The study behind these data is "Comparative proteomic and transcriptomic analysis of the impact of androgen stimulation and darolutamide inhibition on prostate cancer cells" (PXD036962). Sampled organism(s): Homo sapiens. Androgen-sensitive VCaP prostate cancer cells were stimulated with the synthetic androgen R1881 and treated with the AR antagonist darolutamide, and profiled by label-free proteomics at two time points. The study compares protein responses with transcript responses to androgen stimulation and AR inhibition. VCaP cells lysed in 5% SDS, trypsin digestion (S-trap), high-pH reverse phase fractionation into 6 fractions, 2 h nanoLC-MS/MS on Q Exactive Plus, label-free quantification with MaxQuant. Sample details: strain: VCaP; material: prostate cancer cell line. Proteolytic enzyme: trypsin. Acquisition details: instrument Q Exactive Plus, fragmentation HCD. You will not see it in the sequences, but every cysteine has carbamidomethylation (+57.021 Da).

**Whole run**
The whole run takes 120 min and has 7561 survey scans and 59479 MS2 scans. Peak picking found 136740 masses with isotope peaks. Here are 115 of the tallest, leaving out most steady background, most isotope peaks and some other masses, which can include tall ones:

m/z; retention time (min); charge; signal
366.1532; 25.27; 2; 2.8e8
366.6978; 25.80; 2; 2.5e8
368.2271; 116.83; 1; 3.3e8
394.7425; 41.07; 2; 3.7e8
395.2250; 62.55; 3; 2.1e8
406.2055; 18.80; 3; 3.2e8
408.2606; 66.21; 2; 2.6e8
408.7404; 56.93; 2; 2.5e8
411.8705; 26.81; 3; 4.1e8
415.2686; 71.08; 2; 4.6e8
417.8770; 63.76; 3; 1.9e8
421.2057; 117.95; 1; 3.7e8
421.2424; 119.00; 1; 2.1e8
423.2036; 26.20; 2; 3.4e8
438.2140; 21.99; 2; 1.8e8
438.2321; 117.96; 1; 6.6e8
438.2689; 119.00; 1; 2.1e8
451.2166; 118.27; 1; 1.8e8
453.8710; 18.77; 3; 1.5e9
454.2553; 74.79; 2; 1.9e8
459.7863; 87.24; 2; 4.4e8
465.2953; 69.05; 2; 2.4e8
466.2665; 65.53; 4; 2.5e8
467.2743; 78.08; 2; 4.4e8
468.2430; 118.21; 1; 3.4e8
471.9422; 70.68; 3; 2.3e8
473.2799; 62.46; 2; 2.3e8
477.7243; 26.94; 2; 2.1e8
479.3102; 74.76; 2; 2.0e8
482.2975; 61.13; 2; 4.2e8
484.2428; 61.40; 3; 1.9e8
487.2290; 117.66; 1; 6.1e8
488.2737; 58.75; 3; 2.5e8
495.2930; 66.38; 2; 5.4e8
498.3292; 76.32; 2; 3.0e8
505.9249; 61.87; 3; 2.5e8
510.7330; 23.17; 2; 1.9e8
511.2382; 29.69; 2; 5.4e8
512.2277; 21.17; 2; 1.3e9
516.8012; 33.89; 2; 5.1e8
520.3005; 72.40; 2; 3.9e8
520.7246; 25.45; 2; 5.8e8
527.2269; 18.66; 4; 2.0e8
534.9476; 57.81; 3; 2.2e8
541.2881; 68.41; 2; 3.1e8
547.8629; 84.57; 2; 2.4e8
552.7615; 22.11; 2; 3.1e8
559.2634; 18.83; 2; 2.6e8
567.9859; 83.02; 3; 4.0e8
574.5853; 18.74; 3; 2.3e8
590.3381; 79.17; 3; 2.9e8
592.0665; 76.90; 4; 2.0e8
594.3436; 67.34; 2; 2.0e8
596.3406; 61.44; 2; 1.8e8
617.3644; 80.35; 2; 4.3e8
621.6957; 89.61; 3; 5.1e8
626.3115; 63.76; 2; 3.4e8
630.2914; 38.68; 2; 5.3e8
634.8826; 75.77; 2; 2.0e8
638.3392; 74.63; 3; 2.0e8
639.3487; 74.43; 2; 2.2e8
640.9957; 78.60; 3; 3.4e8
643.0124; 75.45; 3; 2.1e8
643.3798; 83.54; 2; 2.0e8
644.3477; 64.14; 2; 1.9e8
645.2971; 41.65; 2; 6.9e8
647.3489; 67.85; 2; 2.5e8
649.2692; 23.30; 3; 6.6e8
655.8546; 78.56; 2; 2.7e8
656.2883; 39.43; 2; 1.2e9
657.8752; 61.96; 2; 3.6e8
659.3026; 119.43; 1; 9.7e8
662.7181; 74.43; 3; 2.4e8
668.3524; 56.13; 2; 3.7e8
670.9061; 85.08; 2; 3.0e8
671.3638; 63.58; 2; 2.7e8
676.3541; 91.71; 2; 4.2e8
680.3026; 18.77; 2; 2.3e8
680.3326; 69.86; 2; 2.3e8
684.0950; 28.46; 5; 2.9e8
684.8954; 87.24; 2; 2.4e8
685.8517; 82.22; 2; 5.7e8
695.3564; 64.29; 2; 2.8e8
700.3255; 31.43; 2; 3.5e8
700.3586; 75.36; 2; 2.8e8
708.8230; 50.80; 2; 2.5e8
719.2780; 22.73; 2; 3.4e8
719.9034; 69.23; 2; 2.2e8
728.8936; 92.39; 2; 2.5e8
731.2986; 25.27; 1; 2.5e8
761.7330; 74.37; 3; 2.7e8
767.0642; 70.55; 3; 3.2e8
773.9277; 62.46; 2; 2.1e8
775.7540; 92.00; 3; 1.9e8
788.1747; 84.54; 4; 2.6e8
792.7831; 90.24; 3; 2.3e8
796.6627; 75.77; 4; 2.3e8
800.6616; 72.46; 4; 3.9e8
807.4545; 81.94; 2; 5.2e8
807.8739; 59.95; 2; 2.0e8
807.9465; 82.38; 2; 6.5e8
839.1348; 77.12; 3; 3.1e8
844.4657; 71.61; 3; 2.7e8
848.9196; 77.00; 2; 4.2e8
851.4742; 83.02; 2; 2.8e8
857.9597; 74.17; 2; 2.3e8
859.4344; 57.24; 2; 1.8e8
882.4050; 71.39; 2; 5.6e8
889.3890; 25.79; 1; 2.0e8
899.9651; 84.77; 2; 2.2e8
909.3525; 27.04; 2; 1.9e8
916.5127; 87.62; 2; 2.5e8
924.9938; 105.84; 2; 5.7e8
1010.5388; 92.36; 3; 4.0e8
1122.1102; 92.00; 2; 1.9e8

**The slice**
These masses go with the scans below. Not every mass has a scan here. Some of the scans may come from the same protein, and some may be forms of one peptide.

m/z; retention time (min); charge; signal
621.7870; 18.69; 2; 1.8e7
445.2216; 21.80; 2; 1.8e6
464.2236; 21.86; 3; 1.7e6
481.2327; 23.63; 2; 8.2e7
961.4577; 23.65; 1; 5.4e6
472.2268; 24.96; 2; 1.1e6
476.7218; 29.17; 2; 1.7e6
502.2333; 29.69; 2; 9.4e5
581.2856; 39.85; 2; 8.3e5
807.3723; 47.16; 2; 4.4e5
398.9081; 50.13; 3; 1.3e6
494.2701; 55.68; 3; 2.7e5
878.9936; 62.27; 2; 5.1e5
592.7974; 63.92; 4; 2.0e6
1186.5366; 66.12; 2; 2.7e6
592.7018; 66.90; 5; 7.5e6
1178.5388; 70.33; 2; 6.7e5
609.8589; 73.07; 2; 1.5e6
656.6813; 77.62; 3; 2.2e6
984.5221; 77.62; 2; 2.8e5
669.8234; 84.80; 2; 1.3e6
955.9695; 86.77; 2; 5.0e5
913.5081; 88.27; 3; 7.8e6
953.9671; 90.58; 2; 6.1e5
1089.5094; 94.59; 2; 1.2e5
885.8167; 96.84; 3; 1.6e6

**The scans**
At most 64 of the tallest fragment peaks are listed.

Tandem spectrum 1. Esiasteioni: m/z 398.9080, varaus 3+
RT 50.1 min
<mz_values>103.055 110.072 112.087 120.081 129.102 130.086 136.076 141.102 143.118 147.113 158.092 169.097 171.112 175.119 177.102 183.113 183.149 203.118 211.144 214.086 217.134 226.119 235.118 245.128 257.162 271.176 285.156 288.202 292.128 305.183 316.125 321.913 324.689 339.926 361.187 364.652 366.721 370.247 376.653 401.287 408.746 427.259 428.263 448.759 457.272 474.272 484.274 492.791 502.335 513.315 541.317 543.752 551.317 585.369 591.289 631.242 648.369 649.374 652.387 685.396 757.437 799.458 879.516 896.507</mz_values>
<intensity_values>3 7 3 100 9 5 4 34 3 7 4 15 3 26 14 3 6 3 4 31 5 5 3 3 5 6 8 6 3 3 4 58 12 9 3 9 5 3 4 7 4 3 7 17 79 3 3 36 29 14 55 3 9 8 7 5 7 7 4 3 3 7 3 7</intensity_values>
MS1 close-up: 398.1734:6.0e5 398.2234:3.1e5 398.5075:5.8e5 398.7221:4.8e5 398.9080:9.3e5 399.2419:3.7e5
Fragment assignments: y1 175.119 | y2 288.202 | y4 513.315 | y4^2+ 257.162 | y6^2+ 408.746 | y7^2+ 457.272 | y7^3+ 305.183 | y8^2+ 492.791 | y9^2+ 541.317 | b2 211.144 | y1-NH3 158.092 | y2-NH3 271.176 | y5-NH3 652.387 | y6-NH3 799.458 | y7-NH3 896.507 | y7-NH3^2+ 448.759 | y8-NH3^2+ 484.274 | a2 183.149 | internal PA-CO 141.102 | internal PA 169.097 | internal PF-CO 217.134 | internal PQ 226.119 | internal PF 245.128 | imm. R-NH3 112.087 | imm. F 120.081
Candidates, best first:
#1 IPAPFRPQIR	near certain, 99%

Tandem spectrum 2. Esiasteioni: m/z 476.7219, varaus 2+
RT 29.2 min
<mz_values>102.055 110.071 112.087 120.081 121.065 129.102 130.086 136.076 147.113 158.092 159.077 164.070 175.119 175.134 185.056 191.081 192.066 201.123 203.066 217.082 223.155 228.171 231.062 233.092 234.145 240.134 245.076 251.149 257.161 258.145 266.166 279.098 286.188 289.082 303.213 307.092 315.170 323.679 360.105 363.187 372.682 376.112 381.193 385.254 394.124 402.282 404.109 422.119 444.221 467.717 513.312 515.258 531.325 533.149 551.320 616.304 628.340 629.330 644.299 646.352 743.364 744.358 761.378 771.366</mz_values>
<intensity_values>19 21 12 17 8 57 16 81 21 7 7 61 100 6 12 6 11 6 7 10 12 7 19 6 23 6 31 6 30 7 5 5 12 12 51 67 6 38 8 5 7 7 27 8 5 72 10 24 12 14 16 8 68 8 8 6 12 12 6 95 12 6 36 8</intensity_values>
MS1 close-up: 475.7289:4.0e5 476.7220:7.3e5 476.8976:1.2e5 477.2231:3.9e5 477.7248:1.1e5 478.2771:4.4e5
Fragment assignments: y1 175.119 | y2 303.213 | y3 402.282 | y4 531.325 | y4^2+ 266.166 | y5 646.352 | y5^2+ 323.679 | y6 761.378 | y6^2+ 381.193 | b1 192.066 | b2 307.092 | b3 422.119 | y1-NH3 158.092 | y2-NH3 286.188 | y3-NH3 385.254 | y4-H2O 513.312 | y4-H2O^2+ 257.161 | y5-H2O 628.340 | y5-NH3 629.330 | y5-NH3^2+ 315.170 | y6-H2O 743.364 | y6-NH3 744.358 | y6-NH3^2+ 372.682 | b2-H2O 289.082 | b3-H2O 404.109 | b4-H2O 533.149 | a1 164.070 | a2 279.098 | a3 394.124 | precursor-H2O^2+ 467.717 | internal DD-CO 203.066 | internal DE-CO 217.082 | internal VK 228.171 | internal DD 231.062 | internal DE 245.076 | internal DDE 360.105 | imm. E 102.055 | imm. R-NH3 112.087 | imm. Y 136.076
Candidates, best first:
#1 [Formyl]-YDDEVKR	likely, 80%

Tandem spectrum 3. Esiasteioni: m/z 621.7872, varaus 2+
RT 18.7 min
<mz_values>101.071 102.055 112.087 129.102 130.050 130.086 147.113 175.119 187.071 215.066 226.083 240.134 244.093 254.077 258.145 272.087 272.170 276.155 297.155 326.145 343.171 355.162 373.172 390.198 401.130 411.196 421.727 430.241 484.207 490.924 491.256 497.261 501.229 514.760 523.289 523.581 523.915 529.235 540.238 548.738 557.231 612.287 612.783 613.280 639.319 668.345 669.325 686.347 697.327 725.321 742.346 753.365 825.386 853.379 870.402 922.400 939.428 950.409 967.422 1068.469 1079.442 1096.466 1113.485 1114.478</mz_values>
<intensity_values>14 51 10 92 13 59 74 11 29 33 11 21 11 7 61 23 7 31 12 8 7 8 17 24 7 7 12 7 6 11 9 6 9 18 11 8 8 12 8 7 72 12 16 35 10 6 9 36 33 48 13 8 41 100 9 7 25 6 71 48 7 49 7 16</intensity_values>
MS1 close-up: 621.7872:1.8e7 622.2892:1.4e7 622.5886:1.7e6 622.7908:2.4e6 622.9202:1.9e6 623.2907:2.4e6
Fragment assignments: y1 147.113 | y2 276.155 | y3 390.198 | y6 686.347 | y7^2+ 421.727 | y9^2+ 514.760 | b2 215.066 | b3 272.087 | b4 401.130 | b5 557.231 | b7 725.321 | b8 853.379 | b9 967.422 | b10 1096.466 | b10^2+ 548.738 | y1-H2O 129.102 | y1-NH3 130.086 | y2-H2O 258.145 | y3-NH3 373.172 | y4-NH3 501.229 | y6-NH3 669.325 | b3-H2O 254.077 | b10-NH3 1079.442 | a2 187.071 | a3 244.093 | a5 529.235 | a7 697.327 | a8 825.386 | a9 939.428 | a10 1068.469 | precursor-H2O^2+ 612.783 | precursor-NH3^2+ 613.280 | internal PAQ 297.155 | internal GER 343.171 | internal PAQN 411.196 | internal PAQNE 540.238 | imm. Q 101.071 | imm. E 102.055 | imm. R-NH3 112.087
Candidates, best first:
#1 [Formyl]-GEGERPAQNEK	very likely, 90%

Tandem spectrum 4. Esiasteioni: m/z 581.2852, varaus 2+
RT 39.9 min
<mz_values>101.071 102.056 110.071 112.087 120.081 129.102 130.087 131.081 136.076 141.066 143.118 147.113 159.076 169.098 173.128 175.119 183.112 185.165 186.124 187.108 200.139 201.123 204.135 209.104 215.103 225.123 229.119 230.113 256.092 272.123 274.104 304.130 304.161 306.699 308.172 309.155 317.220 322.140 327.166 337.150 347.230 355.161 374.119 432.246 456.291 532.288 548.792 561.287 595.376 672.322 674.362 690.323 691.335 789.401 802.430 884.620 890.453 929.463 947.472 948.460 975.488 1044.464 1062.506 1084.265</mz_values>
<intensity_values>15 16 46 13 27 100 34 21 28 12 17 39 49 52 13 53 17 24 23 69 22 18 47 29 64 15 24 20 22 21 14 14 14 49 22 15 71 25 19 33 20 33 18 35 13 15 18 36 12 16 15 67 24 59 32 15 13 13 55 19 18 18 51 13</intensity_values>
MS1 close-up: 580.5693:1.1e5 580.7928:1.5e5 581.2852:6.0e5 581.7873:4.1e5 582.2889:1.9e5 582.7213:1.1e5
Fragment assignments: y1 147.113 | y2 204.135 | y3 317.220 | y4 432.246 | y5 561.287 | y7 789.401 | y8 890.453 | y9 947.472 | y10 1062.506 | b2 215.103 | b3 272.123 | y1-H2O 129.102 | y1-NH3 130.087 | y2-H2O 186.124 | y6-H2O 672.322 | y9-H2O 929.463 | b4-H2O 355.161 | a2 187.108 | internal GT-CO 131.081 | internal GT-H2O 141.066 | internal GT 159.076 | internal TV-CO 173.128 | internal TV-H2O 183.112 | internal TV 201.123 | internal VE 229.119 | internal DGT-H2O 256.092 | internal DGT 274.104 | internal EED 374.119 | imm. E 102.056
Candidates, best first:
#1 VDGTVEEDLGK	near certain, 99%

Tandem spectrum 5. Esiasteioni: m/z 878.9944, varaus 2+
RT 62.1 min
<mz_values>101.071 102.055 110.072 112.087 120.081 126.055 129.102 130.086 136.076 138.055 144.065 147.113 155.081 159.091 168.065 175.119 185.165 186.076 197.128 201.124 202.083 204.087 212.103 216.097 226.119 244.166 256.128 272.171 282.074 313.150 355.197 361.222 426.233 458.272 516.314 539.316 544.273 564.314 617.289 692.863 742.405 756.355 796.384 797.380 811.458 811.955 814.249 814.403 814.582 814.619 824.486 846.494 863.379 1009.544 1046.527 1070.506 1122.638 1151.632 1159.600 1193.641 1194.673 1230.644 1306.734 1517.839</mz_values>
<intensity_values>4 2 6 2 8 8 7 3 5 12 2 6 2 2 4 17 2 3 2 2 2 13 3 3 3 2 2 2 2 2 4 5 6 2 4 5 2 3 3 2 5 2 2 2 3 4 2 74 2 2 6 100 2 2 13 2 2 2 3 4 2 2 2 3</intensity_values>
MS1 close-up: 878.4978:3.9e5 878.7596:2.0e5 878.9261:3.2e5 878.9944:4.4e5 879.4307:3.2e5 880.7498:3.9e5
Fragment assignments: y1 175.119 | y4 516.314 | y6 742.405 | y8-NH3 1009.544 | y9-NH3 1122.638 | y10-NH3 1193.641 | y11-NH3 1306.734 | b2-H2O 155.081 | b3-CH4SO 256.128 | precursor-CH4SO^2+ 846.494 | imm. Q 101.071 | imm. E 102.055 | imm. R-NH3 112.087
Candidates, best first:
#1 TAM[Oxidation]LLALQRPELVER with an M+1 precursor	toss-up, 60%

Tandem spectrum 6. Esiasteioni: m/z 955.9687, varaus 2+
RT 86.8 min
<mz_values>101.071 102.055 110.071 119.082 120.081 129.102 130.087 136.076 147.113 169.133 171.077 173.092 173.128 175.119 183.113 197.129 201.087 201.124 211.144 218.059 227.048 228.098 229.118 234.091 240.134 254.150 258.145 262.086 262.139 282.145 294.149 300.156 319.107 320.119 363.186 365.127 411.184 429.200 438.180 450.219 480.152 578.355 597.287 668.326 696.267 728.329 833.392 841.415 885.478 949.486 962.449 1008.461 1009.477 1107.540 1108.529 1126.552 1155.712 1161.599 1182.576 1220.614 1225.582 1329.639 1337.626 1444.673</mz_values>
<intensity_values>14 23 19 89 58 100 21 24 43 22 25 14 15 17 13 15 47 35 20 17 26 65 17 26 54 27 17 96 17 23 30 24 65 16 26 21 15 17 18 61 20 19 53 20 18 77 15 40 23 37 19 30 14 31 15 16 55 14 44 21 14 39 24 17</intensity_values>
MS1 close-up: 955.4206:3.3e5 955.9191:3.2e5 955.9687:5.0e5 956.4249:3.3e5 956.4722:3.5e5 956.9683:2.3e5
Fragment assignments: y1 147.113 | y2 294.149 | y7 949.486 | y9 1225.582 | b2 201.087 | b3 300.156 | b4 429.200 | b8 962.449 | y1-H2O 129.102 | y1-NH3 130.087 | y7-CH4SO 885.478 | y9-CH4SO 1161.599 | y10-NH3 1337.626 | b3-H2O 282.145 | b4-H2O 411.184 | b6-H2O 668.326 | a1 102.055 | a2 173.092 | internal NW[Dioxidation]M[Oxidation] 480.152 | imm. F 120.081
Candidates, best first:
#1 EAVEKEFEPLLNW[Dioxidation]M[Oxidation]K	very likely, 85%

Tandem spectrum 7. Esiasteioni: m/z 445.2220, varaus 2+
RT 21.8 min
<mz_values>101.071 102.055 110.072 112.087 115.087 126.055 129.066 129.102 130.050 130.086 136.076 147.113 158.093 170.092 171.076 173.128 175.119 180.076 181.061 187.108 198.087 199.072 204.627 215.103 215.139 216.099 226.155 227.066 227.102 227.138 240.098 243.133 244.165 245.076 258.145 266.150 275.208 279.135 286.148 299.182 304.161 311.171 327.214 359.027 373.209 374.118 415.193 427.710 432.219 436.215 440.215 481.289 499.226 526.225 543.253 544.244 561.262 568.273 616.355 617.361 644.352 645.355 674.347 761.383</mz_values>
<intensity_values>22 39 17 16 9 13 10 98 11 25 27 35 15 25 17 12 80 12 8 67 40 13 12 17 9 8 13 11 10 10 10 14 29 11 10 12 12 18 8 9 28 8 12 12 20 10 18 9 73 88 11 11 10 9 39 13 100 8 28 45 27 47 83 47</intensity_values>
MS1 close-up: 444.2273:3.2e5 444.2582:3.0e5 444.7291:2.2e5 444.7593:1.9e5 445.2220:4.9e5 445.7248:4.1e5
Fragment assignments: y1 175.119 | y2 304.161 | y3 432.219 | y4 561.262 | y5 674.347 | y6 761.383 | b2 216.099 | y1-NH3 158.093 | y2-H2O 286.148 | y3-NH3 415.193 | y4-H2O 543.253 | b2-H2O 198.087 | b2-NH3 199.072 | b3-H2O 311.171 | b4-H2O 440.215 | b5-H2O 568.273 | a1 101.071 | precursor-H2O^2+ 436.215 | internal LE-CO 215.139 | internal LE 243.133 | imm. E 102.055 | imm. R-NH3 112.087
Candidates, best first:
#1 QSLEQER	near certain, 99%

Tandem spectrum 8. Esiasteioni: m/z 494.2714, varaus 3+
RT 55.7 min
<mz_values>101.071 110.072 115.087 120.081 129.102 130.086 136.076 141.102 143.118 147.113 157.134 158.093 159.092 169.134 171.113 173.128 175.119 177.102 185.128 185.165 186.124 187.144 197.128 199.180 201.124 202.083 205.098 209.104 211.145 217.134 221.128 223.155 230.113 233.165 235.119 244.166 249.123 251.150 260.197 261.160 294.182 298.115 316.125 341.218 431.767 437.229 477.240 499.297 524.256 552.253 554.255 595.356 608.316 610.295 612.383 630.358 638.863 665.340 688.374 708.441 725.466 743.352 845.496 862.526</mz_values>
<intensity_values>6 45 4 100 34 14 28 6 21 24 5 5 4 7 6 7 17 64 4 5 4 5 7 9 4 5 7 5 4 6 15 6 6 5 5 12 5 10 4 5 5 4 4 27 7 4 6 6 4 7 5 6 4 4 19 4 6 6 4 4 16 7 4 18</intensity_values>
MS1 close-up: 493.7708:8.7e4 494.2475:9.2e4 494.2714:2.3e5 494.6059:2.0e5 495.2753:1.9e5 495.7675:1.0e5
Fragment assignments: no ion series assigned
Candidates, best first: no peptide assigned

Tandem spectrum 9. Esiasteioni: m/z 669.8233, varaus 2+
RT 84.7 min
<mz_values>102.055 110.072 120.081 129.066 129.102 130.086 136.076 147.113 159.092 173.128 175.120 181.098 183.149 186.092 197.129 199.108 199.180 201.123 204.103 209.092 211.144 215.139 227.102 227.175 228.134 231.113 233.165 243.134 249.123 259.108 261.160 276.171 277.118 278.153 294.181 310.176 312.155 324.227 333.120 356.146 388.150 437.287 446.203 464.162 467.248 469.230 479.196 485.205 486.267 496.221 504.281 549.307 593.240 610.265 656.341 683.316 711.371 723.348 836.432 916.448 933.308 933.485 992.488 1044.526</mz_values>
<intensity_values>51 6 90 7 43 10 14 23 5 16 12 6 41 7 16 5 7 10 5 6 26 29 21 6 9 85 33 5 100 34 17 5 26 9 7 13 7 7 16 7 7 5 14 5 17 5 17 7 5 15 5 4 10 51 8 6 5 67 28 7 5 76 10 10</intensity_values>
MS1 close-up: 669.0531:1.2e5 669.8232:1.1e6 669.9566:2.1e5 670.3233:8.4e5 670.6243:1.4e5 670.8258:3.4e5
Fragment assignments: y1 147.113 | y3 496.221 | y4 610.265 | y5 723.348 | y6 836.432 | y7 933.485 | y7^2+ 467.248 | b2 277.118 | y1-H2O 129.102 | y1-NH3 130.086 | y3-NH3 479.196 | y4-NH3 593.240 | y8-H2O 1044.526 | b2-H2O 259.108 | b3-H2O 388.150 | b4-H2O 485.205 | b6-H2O 711.371 | a1 102.055 | a2 249.123 | internal PL-CO 183.149 | internal EP-CO 199.108 | internal LL-CO 199.180 | internal EP-H2O 209.092 | internal PL 211.144 | internal EP 227.102 | internal LL 227.175 | internal LN 228.134 | internal PLL 324.227 | internal NW[Oxidation]M[Oxidation] 464.162 | imm. F 120.081 | imm. W 159.092
Candidates, best first:
#1 EFEPLLNW[Oxidation]M[Oxidation]K	very likely, 90%

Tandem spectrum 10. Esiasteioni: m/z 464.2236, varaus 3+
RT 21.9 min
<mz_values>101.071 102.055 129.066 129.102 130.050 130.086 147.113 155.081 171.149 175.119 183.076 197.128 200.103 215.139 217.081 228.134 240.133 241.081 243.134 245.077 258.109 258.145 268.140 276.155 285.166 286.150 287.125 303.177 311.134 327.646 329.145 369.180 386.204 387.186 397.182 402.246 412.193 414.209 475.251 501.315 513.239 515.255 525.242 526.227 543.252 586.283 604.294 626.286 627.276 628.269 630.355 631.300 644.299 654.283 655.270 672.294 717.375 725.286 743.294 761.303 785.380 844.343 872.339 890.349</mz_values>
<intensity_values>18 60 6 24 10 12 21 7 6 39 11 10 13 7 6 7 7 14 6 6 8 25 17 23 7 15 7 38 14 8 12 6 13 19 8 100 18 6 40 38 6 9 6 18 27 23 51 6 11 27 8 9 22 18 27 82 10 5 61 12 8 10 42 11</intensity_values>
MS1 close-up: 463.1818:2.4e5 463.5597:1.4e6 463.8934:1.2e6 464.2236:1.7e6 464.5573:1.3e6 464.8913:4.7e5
Fragment assignments: y1 175.119 | y2 303.177 | y3 402.246 | y4 501.315 | y5 630.355 | b7 761.303 | b8 890.349 | y2-H2O 285.166 | y2-NH3 286.150 | b4-H2O 412.193 | b5-H2O 513.239 | b6-H2O 628.269 | b7-H2O 743.294 | b8-H2O 872.339 | a1 102.055 | imm. Q 101.071
Candidates, best first:
#1 EGSRTDDEVVQR	near certain, 99%

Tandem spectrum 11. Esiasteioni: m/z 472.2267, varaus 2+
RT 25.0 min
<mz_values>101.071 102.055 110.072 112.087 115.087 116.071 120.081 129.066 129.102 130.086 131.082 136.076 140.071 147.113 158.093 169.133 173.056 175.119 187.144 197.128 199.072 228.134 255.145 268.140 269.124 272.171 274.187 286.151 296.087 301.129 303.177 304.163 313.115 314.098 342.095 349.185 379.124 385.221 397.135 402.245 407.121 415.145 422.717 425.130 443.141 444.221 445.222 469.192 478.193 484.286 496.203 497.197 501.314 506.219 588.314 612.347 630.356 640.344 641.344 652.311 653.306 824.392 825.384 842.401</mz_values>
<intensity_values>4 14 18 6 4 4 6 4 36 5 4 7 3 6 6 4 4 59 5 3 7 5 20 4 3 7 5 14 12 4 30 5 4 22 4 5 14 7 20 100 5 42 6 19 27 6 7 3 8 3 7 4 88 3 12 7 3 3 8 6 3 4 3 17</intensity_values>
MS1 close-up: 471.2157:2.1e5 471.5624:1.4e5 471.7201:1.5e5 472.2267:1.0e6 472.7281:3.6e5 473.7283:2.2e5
Against scan 10, this peptide measures about 447.21 Da lighter. The peaks in common include scan 10's y1, y2, y3, y4 and y5. Moved by the same mass: scan 10's b7 to 314.098 (b3 here), b8 to 443.141 (b4 here).
Fragment assignments: y1 175.119 | y2 303.177 | y3 402.245 | y4 501.314 | y5 630.356 | y7 842.401 | b2 199.072 | b3 314.098 | b4 443.141 | y1-NH3 158.093 | y2-NH3 286.151 | y3-NH3 385.221 | y4-NH3 484.286 | y5-H2O 612.347 | y7-H2O 824.392 | b3-H2O 296.087 | b4-H2O 425.130 | a4 415.145 | internal VQ 228.134 | internal D[Dehydrated]DE 342.095 | imm. Q 101.071 | imm. E 102.055 | imm. R-NH3 112.087
Candidates, best first:
#1 TD[Dehydrated]DEVVQR	likely, 70%
#2 TDD[Dehydrated]EVVQR	long shot, 15%

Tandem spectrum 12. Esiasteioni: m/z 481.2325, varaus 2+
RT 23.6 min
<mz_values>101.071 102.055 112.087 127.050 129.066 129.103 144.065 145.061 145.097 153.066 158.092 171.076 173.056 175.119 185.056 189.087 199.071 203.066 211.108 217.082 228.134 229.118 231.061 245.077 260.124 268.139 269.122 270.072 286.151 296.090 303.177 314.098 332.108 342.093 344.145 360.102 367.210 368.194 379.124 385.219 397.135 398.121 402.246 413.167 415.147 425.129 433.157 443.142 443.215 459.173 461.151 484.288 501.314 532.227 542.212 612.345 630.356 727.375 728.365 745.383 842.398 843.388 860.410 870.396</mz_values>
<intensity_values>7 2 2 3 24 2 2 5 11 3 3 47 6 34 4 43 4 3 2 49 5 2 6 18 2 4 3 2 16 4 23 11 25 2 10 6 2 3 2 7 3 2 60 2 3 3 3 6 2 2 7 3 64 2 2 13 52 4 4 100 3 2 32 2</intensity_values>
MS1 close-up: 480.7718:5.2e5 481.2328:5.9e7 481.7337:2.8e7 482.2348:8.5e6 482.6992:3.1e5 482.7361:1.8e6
Compared with scan 10, the neutral mass is about 429.20 Da lighter. The peaks in common include that scan's y1, y2, y3, y4 and y5. Moved by the same mass: that scan's b7 to 332.108 (b3 here), b8 to 461.151 (b4 here).
Fragment assignments: y1 175.119 | y2 303.177 | y3 402.246 | y4 501.314 | y5 630.356 | y6 745.383 | y7 860.410 | b2 217.082 | b3 332.108 | b4 461.151 | y1-NH3 158.092 | y2-NH3 286.151 | y3-NH3 385.219 | y4-NH3 484.288 | y5-H2O 612.345 | y6-H2O 727.375 | y7-H2O 842.398 | y7-NH3 843.388 | b2-H2O 199.071 | b3-H2O 314.098 | b4-H2O 443.142 | b5-H2O 542.212 | a2 189.087 | a4 433.157 | internal DD-CO 203.066 | internal EV-H2O 211.108 | internal VQ 228.134 | internal EV 229.118 | internal DD 231.061 | internal DE 245.077 | internal DDE-H2O 342.093 | internal DEV 344.145 | internal DDE 360.102 | internal DEVV 443.215 | internal DDEV 459.173 | imm. Q 101.071 | imm. E 102.055 | imm. R-NH3 112.087
Candidates, best first:
#1 TDDEVVQR	near certain, 99%

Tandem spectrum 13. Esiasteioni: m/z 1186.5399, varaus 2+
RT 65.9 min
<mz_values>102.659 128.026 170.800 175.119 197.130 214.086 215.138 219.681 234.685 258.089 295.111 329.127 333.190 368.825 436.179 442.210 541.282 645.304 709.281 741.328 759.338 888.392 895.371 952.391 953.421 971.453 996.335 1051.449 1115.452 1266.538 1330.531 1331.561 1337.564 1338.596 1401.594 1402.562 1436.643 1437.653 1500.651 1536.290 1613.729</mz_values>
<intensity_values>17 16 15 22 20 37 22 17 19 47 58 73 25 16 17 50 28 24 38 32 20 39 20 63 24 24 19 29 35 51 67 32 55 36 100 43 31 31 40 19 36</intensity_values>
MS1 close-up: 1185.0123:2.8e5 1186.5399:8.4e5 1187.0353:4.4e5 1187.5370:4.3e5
Fragment assignments: y1 175.119 | y7 895.371 | y8 952.391 | y9 1115.452 | y11 1330.531 | y12 1401.594 | y13 1500.651 | y14 1613.729 | b2 215.138 | b7 759.338 | y8-CH4SO 888.392 | y9-CH4SO 1051.449 | y11-CH4SO 1266.538 | y13-CH4SO 1436.643 | b2-H2O 197.130 | b7-H2O 741.328 | internal PCA 329.127 | internal SQYG 436.179 | internal PCAL 442.210 | internal PCALV 541.282 | y13-CH4SO iso1 1437.653
Candidates, best first:
#1 LTESPCALVASQYGWSGNM[Oxidation]ER	near certain, 99%

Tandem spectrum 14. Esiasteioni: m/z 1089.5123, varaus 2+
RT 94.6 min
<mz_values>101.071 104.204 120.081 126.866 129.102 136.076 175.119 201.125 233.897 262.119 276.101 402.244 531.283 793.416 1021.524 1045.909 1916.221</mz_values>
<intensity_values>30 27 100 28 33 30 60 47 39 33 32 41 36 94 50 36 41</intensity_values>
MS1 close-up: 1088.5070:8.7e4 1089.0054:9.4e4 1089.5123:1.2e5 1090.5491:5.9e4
Fragment assignments: y1 175.119 | y3 402.244 | y4 531.283 | y6 793.416 | y8 1021.524 | b2 201.125 | internal FN 262.119 | internal M[Oxidation]Q 276.101 | imm. Q 101.071 | imm. F 120.081 | imm. Y 136.076
Candidates, best first:
#1 SIFNSAM[Oxidation]QEMEVYVENIR with an M+2 precursor	likely, 65%
#2 SIFNSAMQEM[Oxidation]EVYVENIR with an M+2 precursor	long shot, 20%

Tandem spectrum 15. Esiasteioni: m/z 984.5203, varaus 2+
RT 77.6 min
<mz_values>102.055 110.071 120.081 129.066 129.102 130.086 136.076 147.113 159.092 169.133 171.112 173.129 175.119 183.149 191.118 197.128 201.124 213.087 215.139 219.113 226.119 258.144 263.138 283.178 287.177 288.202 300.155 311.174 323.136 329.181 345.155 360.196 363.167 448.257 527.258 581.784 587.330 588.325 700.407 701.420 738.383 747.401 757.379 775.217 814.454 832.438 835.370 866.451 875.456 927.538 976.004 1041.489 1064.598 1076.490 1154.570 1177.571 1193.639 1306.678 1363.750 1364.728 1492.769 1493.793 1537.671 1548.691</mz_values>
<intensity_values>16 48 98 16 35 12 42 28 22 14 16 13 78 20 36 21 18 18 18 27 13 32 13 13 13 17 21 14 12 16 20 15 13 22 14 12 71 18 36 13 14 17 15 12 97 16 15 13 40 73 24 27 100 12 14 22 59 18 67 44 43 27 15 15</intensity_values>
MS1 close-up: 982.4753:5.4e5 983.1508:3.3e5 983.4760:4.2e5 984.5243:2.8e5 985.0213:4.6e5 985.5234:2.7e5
Fragment assignments: y1 175.119 | y2 288.202 | y6 587.330 | y7 700.407 | y8 814.454 | y9 927.538 | y10 1064.598 | y11 1193.639 | y13 1363.750 | y14 1492.769 | y17^2+ 875.456 | b2 219.113 | b4 363.167 | b10 1041.489 | b11 1154.570 | y11-H2O^2+ 588.325 | y14-NH3^2+ 738.383 | y17-H2O^2+ 866.451 | b4-H2O 345.155 | b8-H2O 757.379 | a2 191.118 | precursor-NH3^2+ 976.004 | internal GL 171.112 | internal SGL 258.144 | internal GLE 300.155 | imm. E 102.055 | imm. H 110.071 | imm. F 120.081
Candidates, best first:
#1 AFSGLEGLEHLNLGGNAIR	near certain, 99%

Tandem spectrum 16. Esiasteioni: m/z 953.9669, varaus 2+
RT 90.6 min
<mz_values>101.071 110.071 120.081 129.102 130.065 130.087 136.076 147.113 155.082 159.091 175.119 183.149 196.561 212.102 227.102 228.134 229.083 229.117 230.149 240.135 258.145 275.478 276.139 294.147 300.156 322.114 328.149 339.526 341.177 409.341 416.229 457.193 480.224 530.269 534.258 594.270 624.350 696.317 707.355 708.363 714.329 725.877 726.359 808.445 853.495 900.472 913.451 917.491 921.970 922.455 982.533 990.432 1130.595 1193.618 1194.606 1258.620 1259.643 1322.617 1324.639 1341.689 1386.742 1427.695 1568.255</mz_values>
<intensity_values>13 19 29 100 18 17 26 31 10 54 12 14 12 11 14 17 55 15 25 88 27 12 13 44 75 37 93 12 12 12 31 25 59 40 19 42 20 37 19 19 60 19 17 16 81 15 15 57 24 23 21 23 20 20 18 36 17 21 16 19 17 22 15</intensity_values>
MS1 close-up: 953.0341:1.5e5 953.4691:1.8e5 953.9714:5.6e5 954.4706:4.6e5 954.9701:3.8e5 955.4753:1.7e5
Fragment assignments: y1 147.113 | y2 294.147 | y3 480.224 | y4 594.270 | y5 707.355 | y7 917.491 | y9 1193.618 | y11^2+ 725.877 | b2 229.083 | b3 328.149 | b4 457.193 | b6 714.329 | b8 990.432 | b12 1427.695 | y1-H2O 129.102 | y1-NH3 130.087 | y2-CH4SO 230.149 | y2-H2O 276.139 | y3-CH4SO 416.229 | y4-CH4SO 530.269 | y7-CH4SO 853.495 | y7-NH3 900.472 | y8-CH4SO 982.533 | y11-CH4SO 1386.742 | b6-H2O 696.317 | a3 300.156 | precursor-CH4SO^2+ 921.970 | internal EP 227.102 | internal LN 228.134 | internal VE 229.117 | internal EK-H2O 240.135 | internal EK 258.145 | internal EKEF 534.258 | internal PLLNW 624.350 | imm. F 120.081 | imm. W 159.091
Candidates, best first:
#1 [Formyl]-EAVEKEFEPLLNWM[Oxidation]K	very likely, 90%

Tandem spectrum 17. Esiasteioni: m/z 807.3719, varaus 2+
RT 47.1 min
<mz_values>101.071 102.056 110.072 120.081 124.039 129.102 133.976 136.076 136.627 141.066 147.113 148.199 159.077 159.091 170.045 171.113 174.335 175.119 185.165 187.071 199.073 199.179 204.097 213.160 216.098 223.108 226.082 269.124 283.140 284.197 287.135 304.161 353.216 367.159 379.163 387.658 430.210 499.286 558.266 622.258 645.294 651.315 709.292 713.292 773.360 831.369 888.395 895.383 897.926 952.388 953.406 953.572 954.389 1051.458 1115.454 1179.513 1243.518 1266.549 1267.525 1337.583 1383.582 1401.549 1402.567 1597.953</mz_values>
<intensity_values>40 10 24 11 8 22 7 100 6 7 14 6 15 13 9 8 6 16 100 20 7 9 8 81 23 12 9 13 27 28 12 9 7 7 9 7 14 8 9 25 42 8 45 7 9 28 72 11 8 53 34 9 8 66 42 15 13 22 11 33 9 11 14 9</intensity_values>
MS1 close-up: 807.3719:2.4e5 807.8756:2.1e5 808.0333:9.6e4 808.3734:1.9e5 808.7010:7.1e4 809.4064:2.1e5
Relative to scan 13, the neutral mass is about 758.34 Da lighter. Shared peaks include that scan's y1, y7, y8 and y9.
Fragment assignments: y1 175.119 | y2 304.161 | y5 622.258 | y6 709.292 | y7 895.383 | y8 952.388 | y9 1115.454 | y10 1243.518 | b2 213.160 | b3 284.197 | b5 499.286 | y2-NH3 287.135 | y5-CH4SO 558.266 | y6-CH4SO 645.294 | y7-CH4SO 831.369 | y8-CH4SO 888.395 | y9-CH4SO 1051.458 | y10-CH4SO 1179.513 | y11-CH4SO 1266.549 | y12-CH4SO 1337.583 | y12-H2O 1383.582 | b4-H2O 353.216 | a2 185.165 | internal AS-H2O 141.066 | internal AS 159.077 | internal VA 171.113 | internal SQ 216.098 | internal SQY 379.163 | imm. Q 101.071 | imm. E 102.056 | imm. Y 136.076 | imm. W 159.091
Candidates, best first:
#1 LVASQYGWSGNM[Oxidation]ER	near certain, 99%

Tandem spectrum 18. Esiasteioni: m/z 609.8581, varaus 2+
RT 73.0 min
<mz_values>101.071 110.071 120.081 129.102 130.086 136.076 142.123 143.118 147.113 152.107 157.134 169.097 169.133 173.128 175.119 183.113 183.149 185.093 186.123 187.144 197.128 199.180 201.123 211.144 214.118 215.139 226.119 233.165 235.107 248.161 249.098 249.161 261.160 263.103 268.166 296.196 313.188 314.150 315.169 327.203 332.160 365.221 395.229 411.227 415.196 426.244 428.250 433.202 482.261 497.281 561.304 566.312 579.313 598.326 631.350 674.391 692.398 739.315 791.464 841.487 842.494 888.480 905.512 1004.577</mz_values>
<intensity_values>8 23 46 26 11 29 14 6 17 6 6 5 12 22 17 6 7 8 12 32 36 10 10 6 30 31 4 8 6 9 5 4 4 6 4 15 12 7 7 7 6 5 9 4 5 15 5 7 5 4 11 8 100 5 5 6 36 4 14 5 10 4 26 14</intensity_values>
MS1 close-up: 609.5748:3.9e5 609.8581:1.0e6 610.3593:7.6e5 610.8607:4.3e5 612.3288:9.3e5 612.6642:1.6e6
Fragment assignments: y1 147.113 | y2 248.161 | y3 395.229 | y4 482.261 | y5 579.313 | y6 692.398 | y7 791.464 | y8 905.512 | y9 1004.577 | b2 215.139 | b4 428.250 | y1-H2O 129.102 | y1-NH3 130.086 | y5-H2O 561.304 | y6-H2O 674.391 | y8-NH3 888.480 | b2-H2O 197.128 | b3-H2O 296.196 | b4-NH3 411.227 | a2 187.144 | internal TV-CO 173.128 | internal TV-H2O 183.113 | internal LP-CO 183.149 | internal PS 185.093 | internal VN-CO 186.123 | internal TV 201.123 | internal LP 211.144 | internal VN 214.118 | internal SF 235.107 | internal VNV 313.188 | internal PSF-H2O 314.150 | internal TVN 315.169 | internal NVL 327.203 | internal PSF 332.160 | imm. F 120.081
Candidates, best first:
#1 LTVNVLPSFTK	near certain, 99%

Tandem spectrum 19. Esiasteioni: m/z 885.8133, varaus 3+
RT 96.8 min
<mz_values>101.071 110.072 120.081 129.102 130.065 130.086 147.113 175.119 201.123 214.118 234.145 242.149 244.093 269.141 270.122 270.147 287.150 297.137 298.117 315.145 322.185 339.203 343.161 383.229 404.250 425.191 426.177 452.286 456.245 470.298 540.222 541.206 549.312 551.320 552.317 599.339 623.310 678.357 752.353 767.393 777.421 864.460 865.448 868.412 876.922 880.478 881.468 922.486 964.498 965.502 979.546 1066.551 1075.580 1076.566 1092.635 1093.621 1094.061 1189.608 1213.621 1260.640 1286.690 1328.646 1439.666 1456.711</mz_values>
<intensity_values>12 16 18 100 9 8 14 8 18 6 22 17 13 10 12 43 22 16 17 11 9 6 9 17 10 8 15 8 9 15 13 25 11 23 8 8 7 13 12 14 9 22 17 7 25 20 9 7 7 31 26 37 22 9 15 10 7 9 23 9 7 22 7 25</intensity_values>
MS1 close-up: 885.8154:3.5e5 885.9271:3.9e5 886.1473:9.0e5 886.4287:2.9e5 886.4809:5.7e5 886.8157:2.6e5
Fragment assignments: y1 147.113 | y2 234.145 | y4 404.250 | y5 551.320 | y7 767.393 | y8 880.478 | y9 979.546 | y10 1092.635 | y17^2+ 922.486 | b4 470.298 | b5 599.339 | y1-H2O 129.102 | y1-NH3 130.086 | b3-H2O 339.203 | b4-H2O 452.286 | a2 201.123 | internal ENV 343.161 | internal LENV 456.245 | imm. H 110.072 | imm. F 120.081
Candidates, best first:
#1 DLKLENVLLDSEGHIVLTDFGLSK	near certain, 99%
Probably mixed in: QWQDFTTSVENLFR/2 at m/z 885.92, with y1 175.119 | b2 315.145 | y2 322.185 | y4 549.312 | y5 678.357 | y6 777.421 | y7 864.460 | y8 965.502 | y9 1066.551 | y10 1213.621 | y11 1328.646 | y12 1456.711

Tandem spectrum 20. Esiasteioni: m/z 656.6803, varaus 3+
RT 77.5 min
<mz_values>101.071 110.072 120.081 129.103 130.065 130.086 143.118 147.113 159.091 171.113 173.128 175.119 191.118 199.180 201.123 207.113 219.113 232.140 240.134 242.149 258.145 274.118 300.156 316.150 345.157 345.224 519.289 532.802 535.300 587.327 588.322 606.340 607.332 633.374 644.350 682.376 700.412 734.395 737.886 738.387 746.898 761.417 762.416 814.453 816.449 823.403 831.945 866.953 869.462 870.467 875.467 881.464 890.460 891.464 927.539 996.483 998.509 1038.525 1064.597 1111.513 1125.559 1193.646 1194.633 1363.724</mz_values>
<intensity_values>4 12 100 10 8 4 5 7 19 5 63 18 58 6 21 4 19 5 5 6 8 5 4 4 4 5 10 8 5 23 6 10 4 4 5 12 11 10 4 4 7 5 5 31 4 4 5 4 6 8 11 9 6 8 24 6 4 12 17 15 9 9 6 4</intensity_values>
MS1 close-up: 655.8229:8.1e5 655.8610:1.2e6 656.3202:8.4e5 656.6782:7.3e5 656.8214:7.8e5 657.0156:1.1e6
Same neutral mass as scan 15, in a different charge state and at about the same time. Recurring here: scan 15's y1, y6, y7, y8, y9, y10, y11 and y17^2+.
Fragment assignments: y1 175.119 | y6 587.327 | y7 700.412 | y8 814.453 | y9 927.539 | y10 1064.597 | y10^2+ 532.802 | y11 1193.646 | y13^2+ 682.376 | y14^2+ 746.898 | y16^2+ 831.945 | y17^2+ 875.467 | b2 219.113 | y11-H2O^2+ 588.322 | y14-H2O^2+ 737.886 | y14-NH3^2+ 738.387 | y17-NH3^2+ 866.953 | b4-H2O 345.157 | a2 191.118 | internal GL-CO 143.118 | internal GL 171.113 | internal SGL-H2O 240.134 | internal SGL 258.145 | internal GLE 300.156 | imm. H 110.072 | imm. F 120.081
Candidates, best first:
#1 AFSGLEGLEHLNLGGNAIR	near certain, 99%

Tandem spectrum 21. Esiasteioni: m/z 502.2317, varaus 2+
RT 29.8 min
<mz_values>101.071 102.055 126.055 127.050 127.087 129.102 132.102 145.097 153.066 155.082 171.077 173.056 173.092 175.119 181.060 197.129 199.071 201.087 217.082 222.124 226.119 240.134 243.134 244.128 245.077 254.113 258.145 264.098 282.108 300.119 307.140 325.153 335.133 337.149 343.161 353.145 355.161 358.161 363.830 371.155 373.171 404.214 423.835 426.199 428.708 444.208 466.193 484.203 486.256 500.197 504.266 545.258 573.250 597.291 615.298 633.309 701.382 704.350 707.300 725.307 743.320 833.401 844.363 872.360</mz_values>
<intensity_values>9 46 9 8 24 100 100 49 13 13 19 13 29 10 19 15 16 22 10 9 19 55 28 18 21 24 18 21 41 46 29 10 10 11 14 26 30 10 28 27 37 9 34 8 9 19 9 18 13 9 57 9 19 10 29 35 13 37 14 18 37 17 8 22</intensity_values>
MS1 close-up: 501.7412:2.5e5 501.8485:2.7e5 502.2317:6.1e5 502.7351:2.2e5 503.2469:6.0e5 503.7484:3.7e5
Fragment assignments: y1 132.102 | y4 504.266 | y5 633.309 | y6 704.350 | b2 217.082 | b3 300.119 | b4 371.155 | b5 500.197 | b7 743.320 | b8 872.360 | y2-H2O 243.134 | y3-H2O 358.161 | y4-H2O 486.256 | y5-H2O 615.298 | y8-H2O^2+ 428.708 | b2-H2O 199.071 | b3-H2O 282.108 | b4-H2O 353.145 | b7-H2O 725.307 | a1 102.055 | a4 343.161 | a8 844.363 | internal T[Dehydrated]A-CO 127.087 | internal ST[Dehydrated]-H2O 153.066 | internal T[Dehydrated]A 155.082 | internal ST[Dehydrated] 171.077 | internal AE-CO 173.092 | internal AE 201.087 | internal EK-H2O 240.134 | internal KD 244.128 | internal DE 245.077 | internal EK 258.145 | internal EKD-H2O 355.161 | internal EKD 373.171 | internal AEKD 444.208
Candidates, best first:
#1 EST[Dehydrated]AEKDEL	toss-up, 40%
#2 ES[Dehydrated]TAEKDEL	long shot, 30%
#3 E[Dehydrated]STAEKDEL	long shot, 20%

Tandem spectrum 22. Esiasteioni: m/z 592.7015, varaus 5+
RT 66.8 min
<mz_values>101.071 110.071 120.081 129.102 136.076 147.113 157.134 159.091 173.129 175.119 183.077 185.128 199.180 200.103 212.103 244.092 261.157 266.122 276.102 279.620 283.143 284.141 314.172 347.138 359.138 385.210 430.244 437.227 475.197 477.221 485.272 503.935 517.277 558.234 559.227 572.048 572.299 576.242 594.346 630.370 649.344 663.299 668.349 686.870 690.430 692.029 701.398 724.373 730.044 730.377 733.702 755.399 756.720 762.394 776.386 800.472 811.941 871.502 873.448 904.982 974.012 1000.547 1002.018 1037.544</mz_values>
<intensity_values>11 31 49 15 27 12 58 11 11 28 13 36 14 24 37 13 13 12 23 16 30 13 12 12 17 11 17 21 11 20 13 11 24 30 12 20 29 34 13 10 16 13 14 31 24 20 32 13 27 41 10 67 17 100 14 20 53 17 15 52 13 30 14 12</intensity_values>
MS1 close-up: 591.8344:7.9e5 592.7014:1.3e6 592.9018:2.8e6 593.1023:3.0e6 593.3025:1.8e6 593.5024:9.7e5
Fragment assignments: y1 175.119 | y6 690.430 | y12^2+ 686.870 | y13^2+ 755.399 | y13^3+ 503.935 | y14^2+ 811.941 | y15^2+ 904.982 | y16^3+ 649.344 | y17^2+ 1002.018 | y17^3+ 668.349 | y18^2+ 1037.544 | y18^3+ 692.029 | y19^3+ 730.044 | y20^3+ 762.394 | b2 200.103 | b3 347.138 | b4 475.197 | b5 576.242 | b2-NH3 183.077 | b3-CH4SO 283.143 | b5-H2O 558.234 | internal IA-CO 157.134 | internal IA 185.128 | internal PN 212.103 | internal QD 244.092 | internal QM[Oxidation] 276.102 | internal HWI 437.227 | internal PNAGH 477.221 | internal PNAGHW 663.299 | imm. Q 101.071 | imm. H 110.071 | imm. F 120.081 | imm. W 159.091 | y19^3+ iso1 730.377
Candidates, best first:
#1 AQM[Oxidation]QTVPNAGHWIHADRPQDFIAAIR	near certain, 99%

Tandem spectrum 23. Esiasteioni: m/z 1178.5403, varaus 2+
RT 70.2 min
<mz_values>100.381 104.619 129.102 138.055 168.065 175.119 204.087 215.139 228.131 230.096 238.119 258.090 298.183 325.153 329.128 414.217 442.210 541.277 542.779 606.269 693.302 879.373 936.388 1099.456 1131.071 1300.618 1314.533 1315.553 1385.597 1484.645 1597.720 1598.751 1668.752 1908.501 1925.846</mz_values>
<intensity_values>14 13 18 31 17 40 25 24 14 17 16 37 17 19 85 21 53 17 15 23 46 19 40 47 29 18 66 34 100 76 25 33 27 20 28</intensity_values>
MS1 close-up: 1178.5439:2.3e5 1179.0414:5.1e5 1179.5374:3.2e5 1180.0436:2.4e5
Relative to scan 13, the neutral mass is about 16.00 Da lighter. The peaks in common include scan 13's b2 and y1. Moved by the same mass: scan 13's y7 to 879.373, y8 to 936.388, y9 to 1099.456, y11 to 1314.533, y12 to 1385.597.
Fragment assignments: y1 175.119 | y5 606.269 | y6 693.302 | y7 879.373 | y8 936.388 | y9 1099.456 | y11 1314.533 | y12 1385.597 | y13 1484.645 | y14 1597.720 | y15 1668.752 | y17 1925.846 | b2 215.139 | internal PC-CO 230.096 | internal PC 258.090 | internal PCA 329.128 | internal PCAL 442.210 | internal PCALV 541.277
Candidates, best first:
#1 LTESPCALVASQYGWSGNMER	near certain, 99%

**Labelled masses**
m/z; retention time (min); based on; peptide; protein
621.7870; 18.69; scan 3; [Formyl]-GEGERPAQNEK; HNRNPM
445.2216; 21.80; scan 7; QSLEQER; ZMYND8
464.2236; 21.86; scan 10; EGSRTDDEVVQR; HSP90B1
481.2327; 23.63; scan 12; TDDEVVQR; HSP90B1
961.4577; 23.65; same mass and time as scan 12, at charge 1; TDDEVVQR; HSP90B1
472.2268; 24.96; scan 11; TD[Dehydrated]DEVVQR (site uncertain); HSP90B1
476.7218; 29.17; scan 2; [Formyl]-YDDEVKR (uncertain); NDUFS3, if the peptide is right
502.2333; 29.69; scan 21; EST[Dehydrated]AEKDEL (site uncertain); HSP90B1 (or a close relative)
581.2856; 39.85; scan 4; VDGTVEEDLGK; HSP90B1
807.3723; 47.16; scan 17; LVASQYGWSGNM[Oxidation]ER; HSP90B1 (or a close relative)
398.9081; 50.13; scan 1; IPAPFRPQIR; RPS6KA4
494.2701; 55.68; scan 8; unlabelled; -
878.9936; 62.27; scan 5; TAM[Oxidation]LLALQRPELVER with an M+1 precursor (uncertain); ABHD11, if the peptide is right
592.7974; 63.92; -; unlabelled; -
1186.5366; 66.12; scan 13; LTESPCALVASQYGWSGNM[Oxidation]ER; HSP90B1
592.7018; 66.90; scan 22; AQM[Oxidation]QTVPNAGHWIHADRPQDFIAAIR; ABHD11
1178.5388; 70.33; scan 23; LTESPCALVASQYGWSGNMER; HSP90B1
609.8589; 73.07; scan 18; LTVNVLPSFTK; LRIG1
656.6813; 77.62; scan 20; AFSGLEGLEHLNLGGNAIR; LRIG1
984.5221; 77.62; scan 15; AFSGLEGLEHLNLGGNAIR; LRIG1
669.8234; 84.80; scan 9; EFEPLLNW[Oxidation]M[Oxidation]K; HSP90B1
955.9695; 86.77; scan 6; EAVEKEFEPLLNW[Dioxidation]M[Oxidation]K; HSP90B1
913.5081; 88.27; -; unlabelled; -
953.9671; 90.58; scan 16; [Formyl]-EAVEKEFEPLLNWM[Oxidation]K; HSP90B1
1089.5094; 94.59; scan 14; SIFNSAM[Oxidation]QEMEVYVENIR with an M+2 precursor (site uncertain); ZMYND8
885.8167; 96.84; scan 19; DLKLENVLLDSEGHIVLTDFGLSK; RPS6KA4

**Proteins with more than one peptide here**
- Scans 1 and 19: 2 peptides of Ribosomal protein S6 kinase alpha-4 (RPS6KA4, O75676). These scans cover residues 161-184 and 314-323 of its 772 residues.
- Scans 4, 6, 9, 10, 11, 12, 13, 16, 17, 21 and 23: 8 peptides of Endoplasmin (HSP90B1, P14625). These scans cover residues 27-37, 40-51, 609-623, 640-660 and 795-803 of its 803 residues. 2 of the peptides could also come from a close relative.
- Scans 7 and 14: 2 peptides of MYND-type zinc finger-containing chromatin reader ZMYND8 (ZMYND8, Q9ULU4). These scans cover residues 337-354 and 994-1000 of its 1186 residues.
- Scans 15, 18 and 20: 2 peptides of Leucine-rich repeats and immunoglobulin-like domains protein 1 (LRIG1, Q96JA1). These scans cover residues 401-419 and 593-603 of its 1093 residues.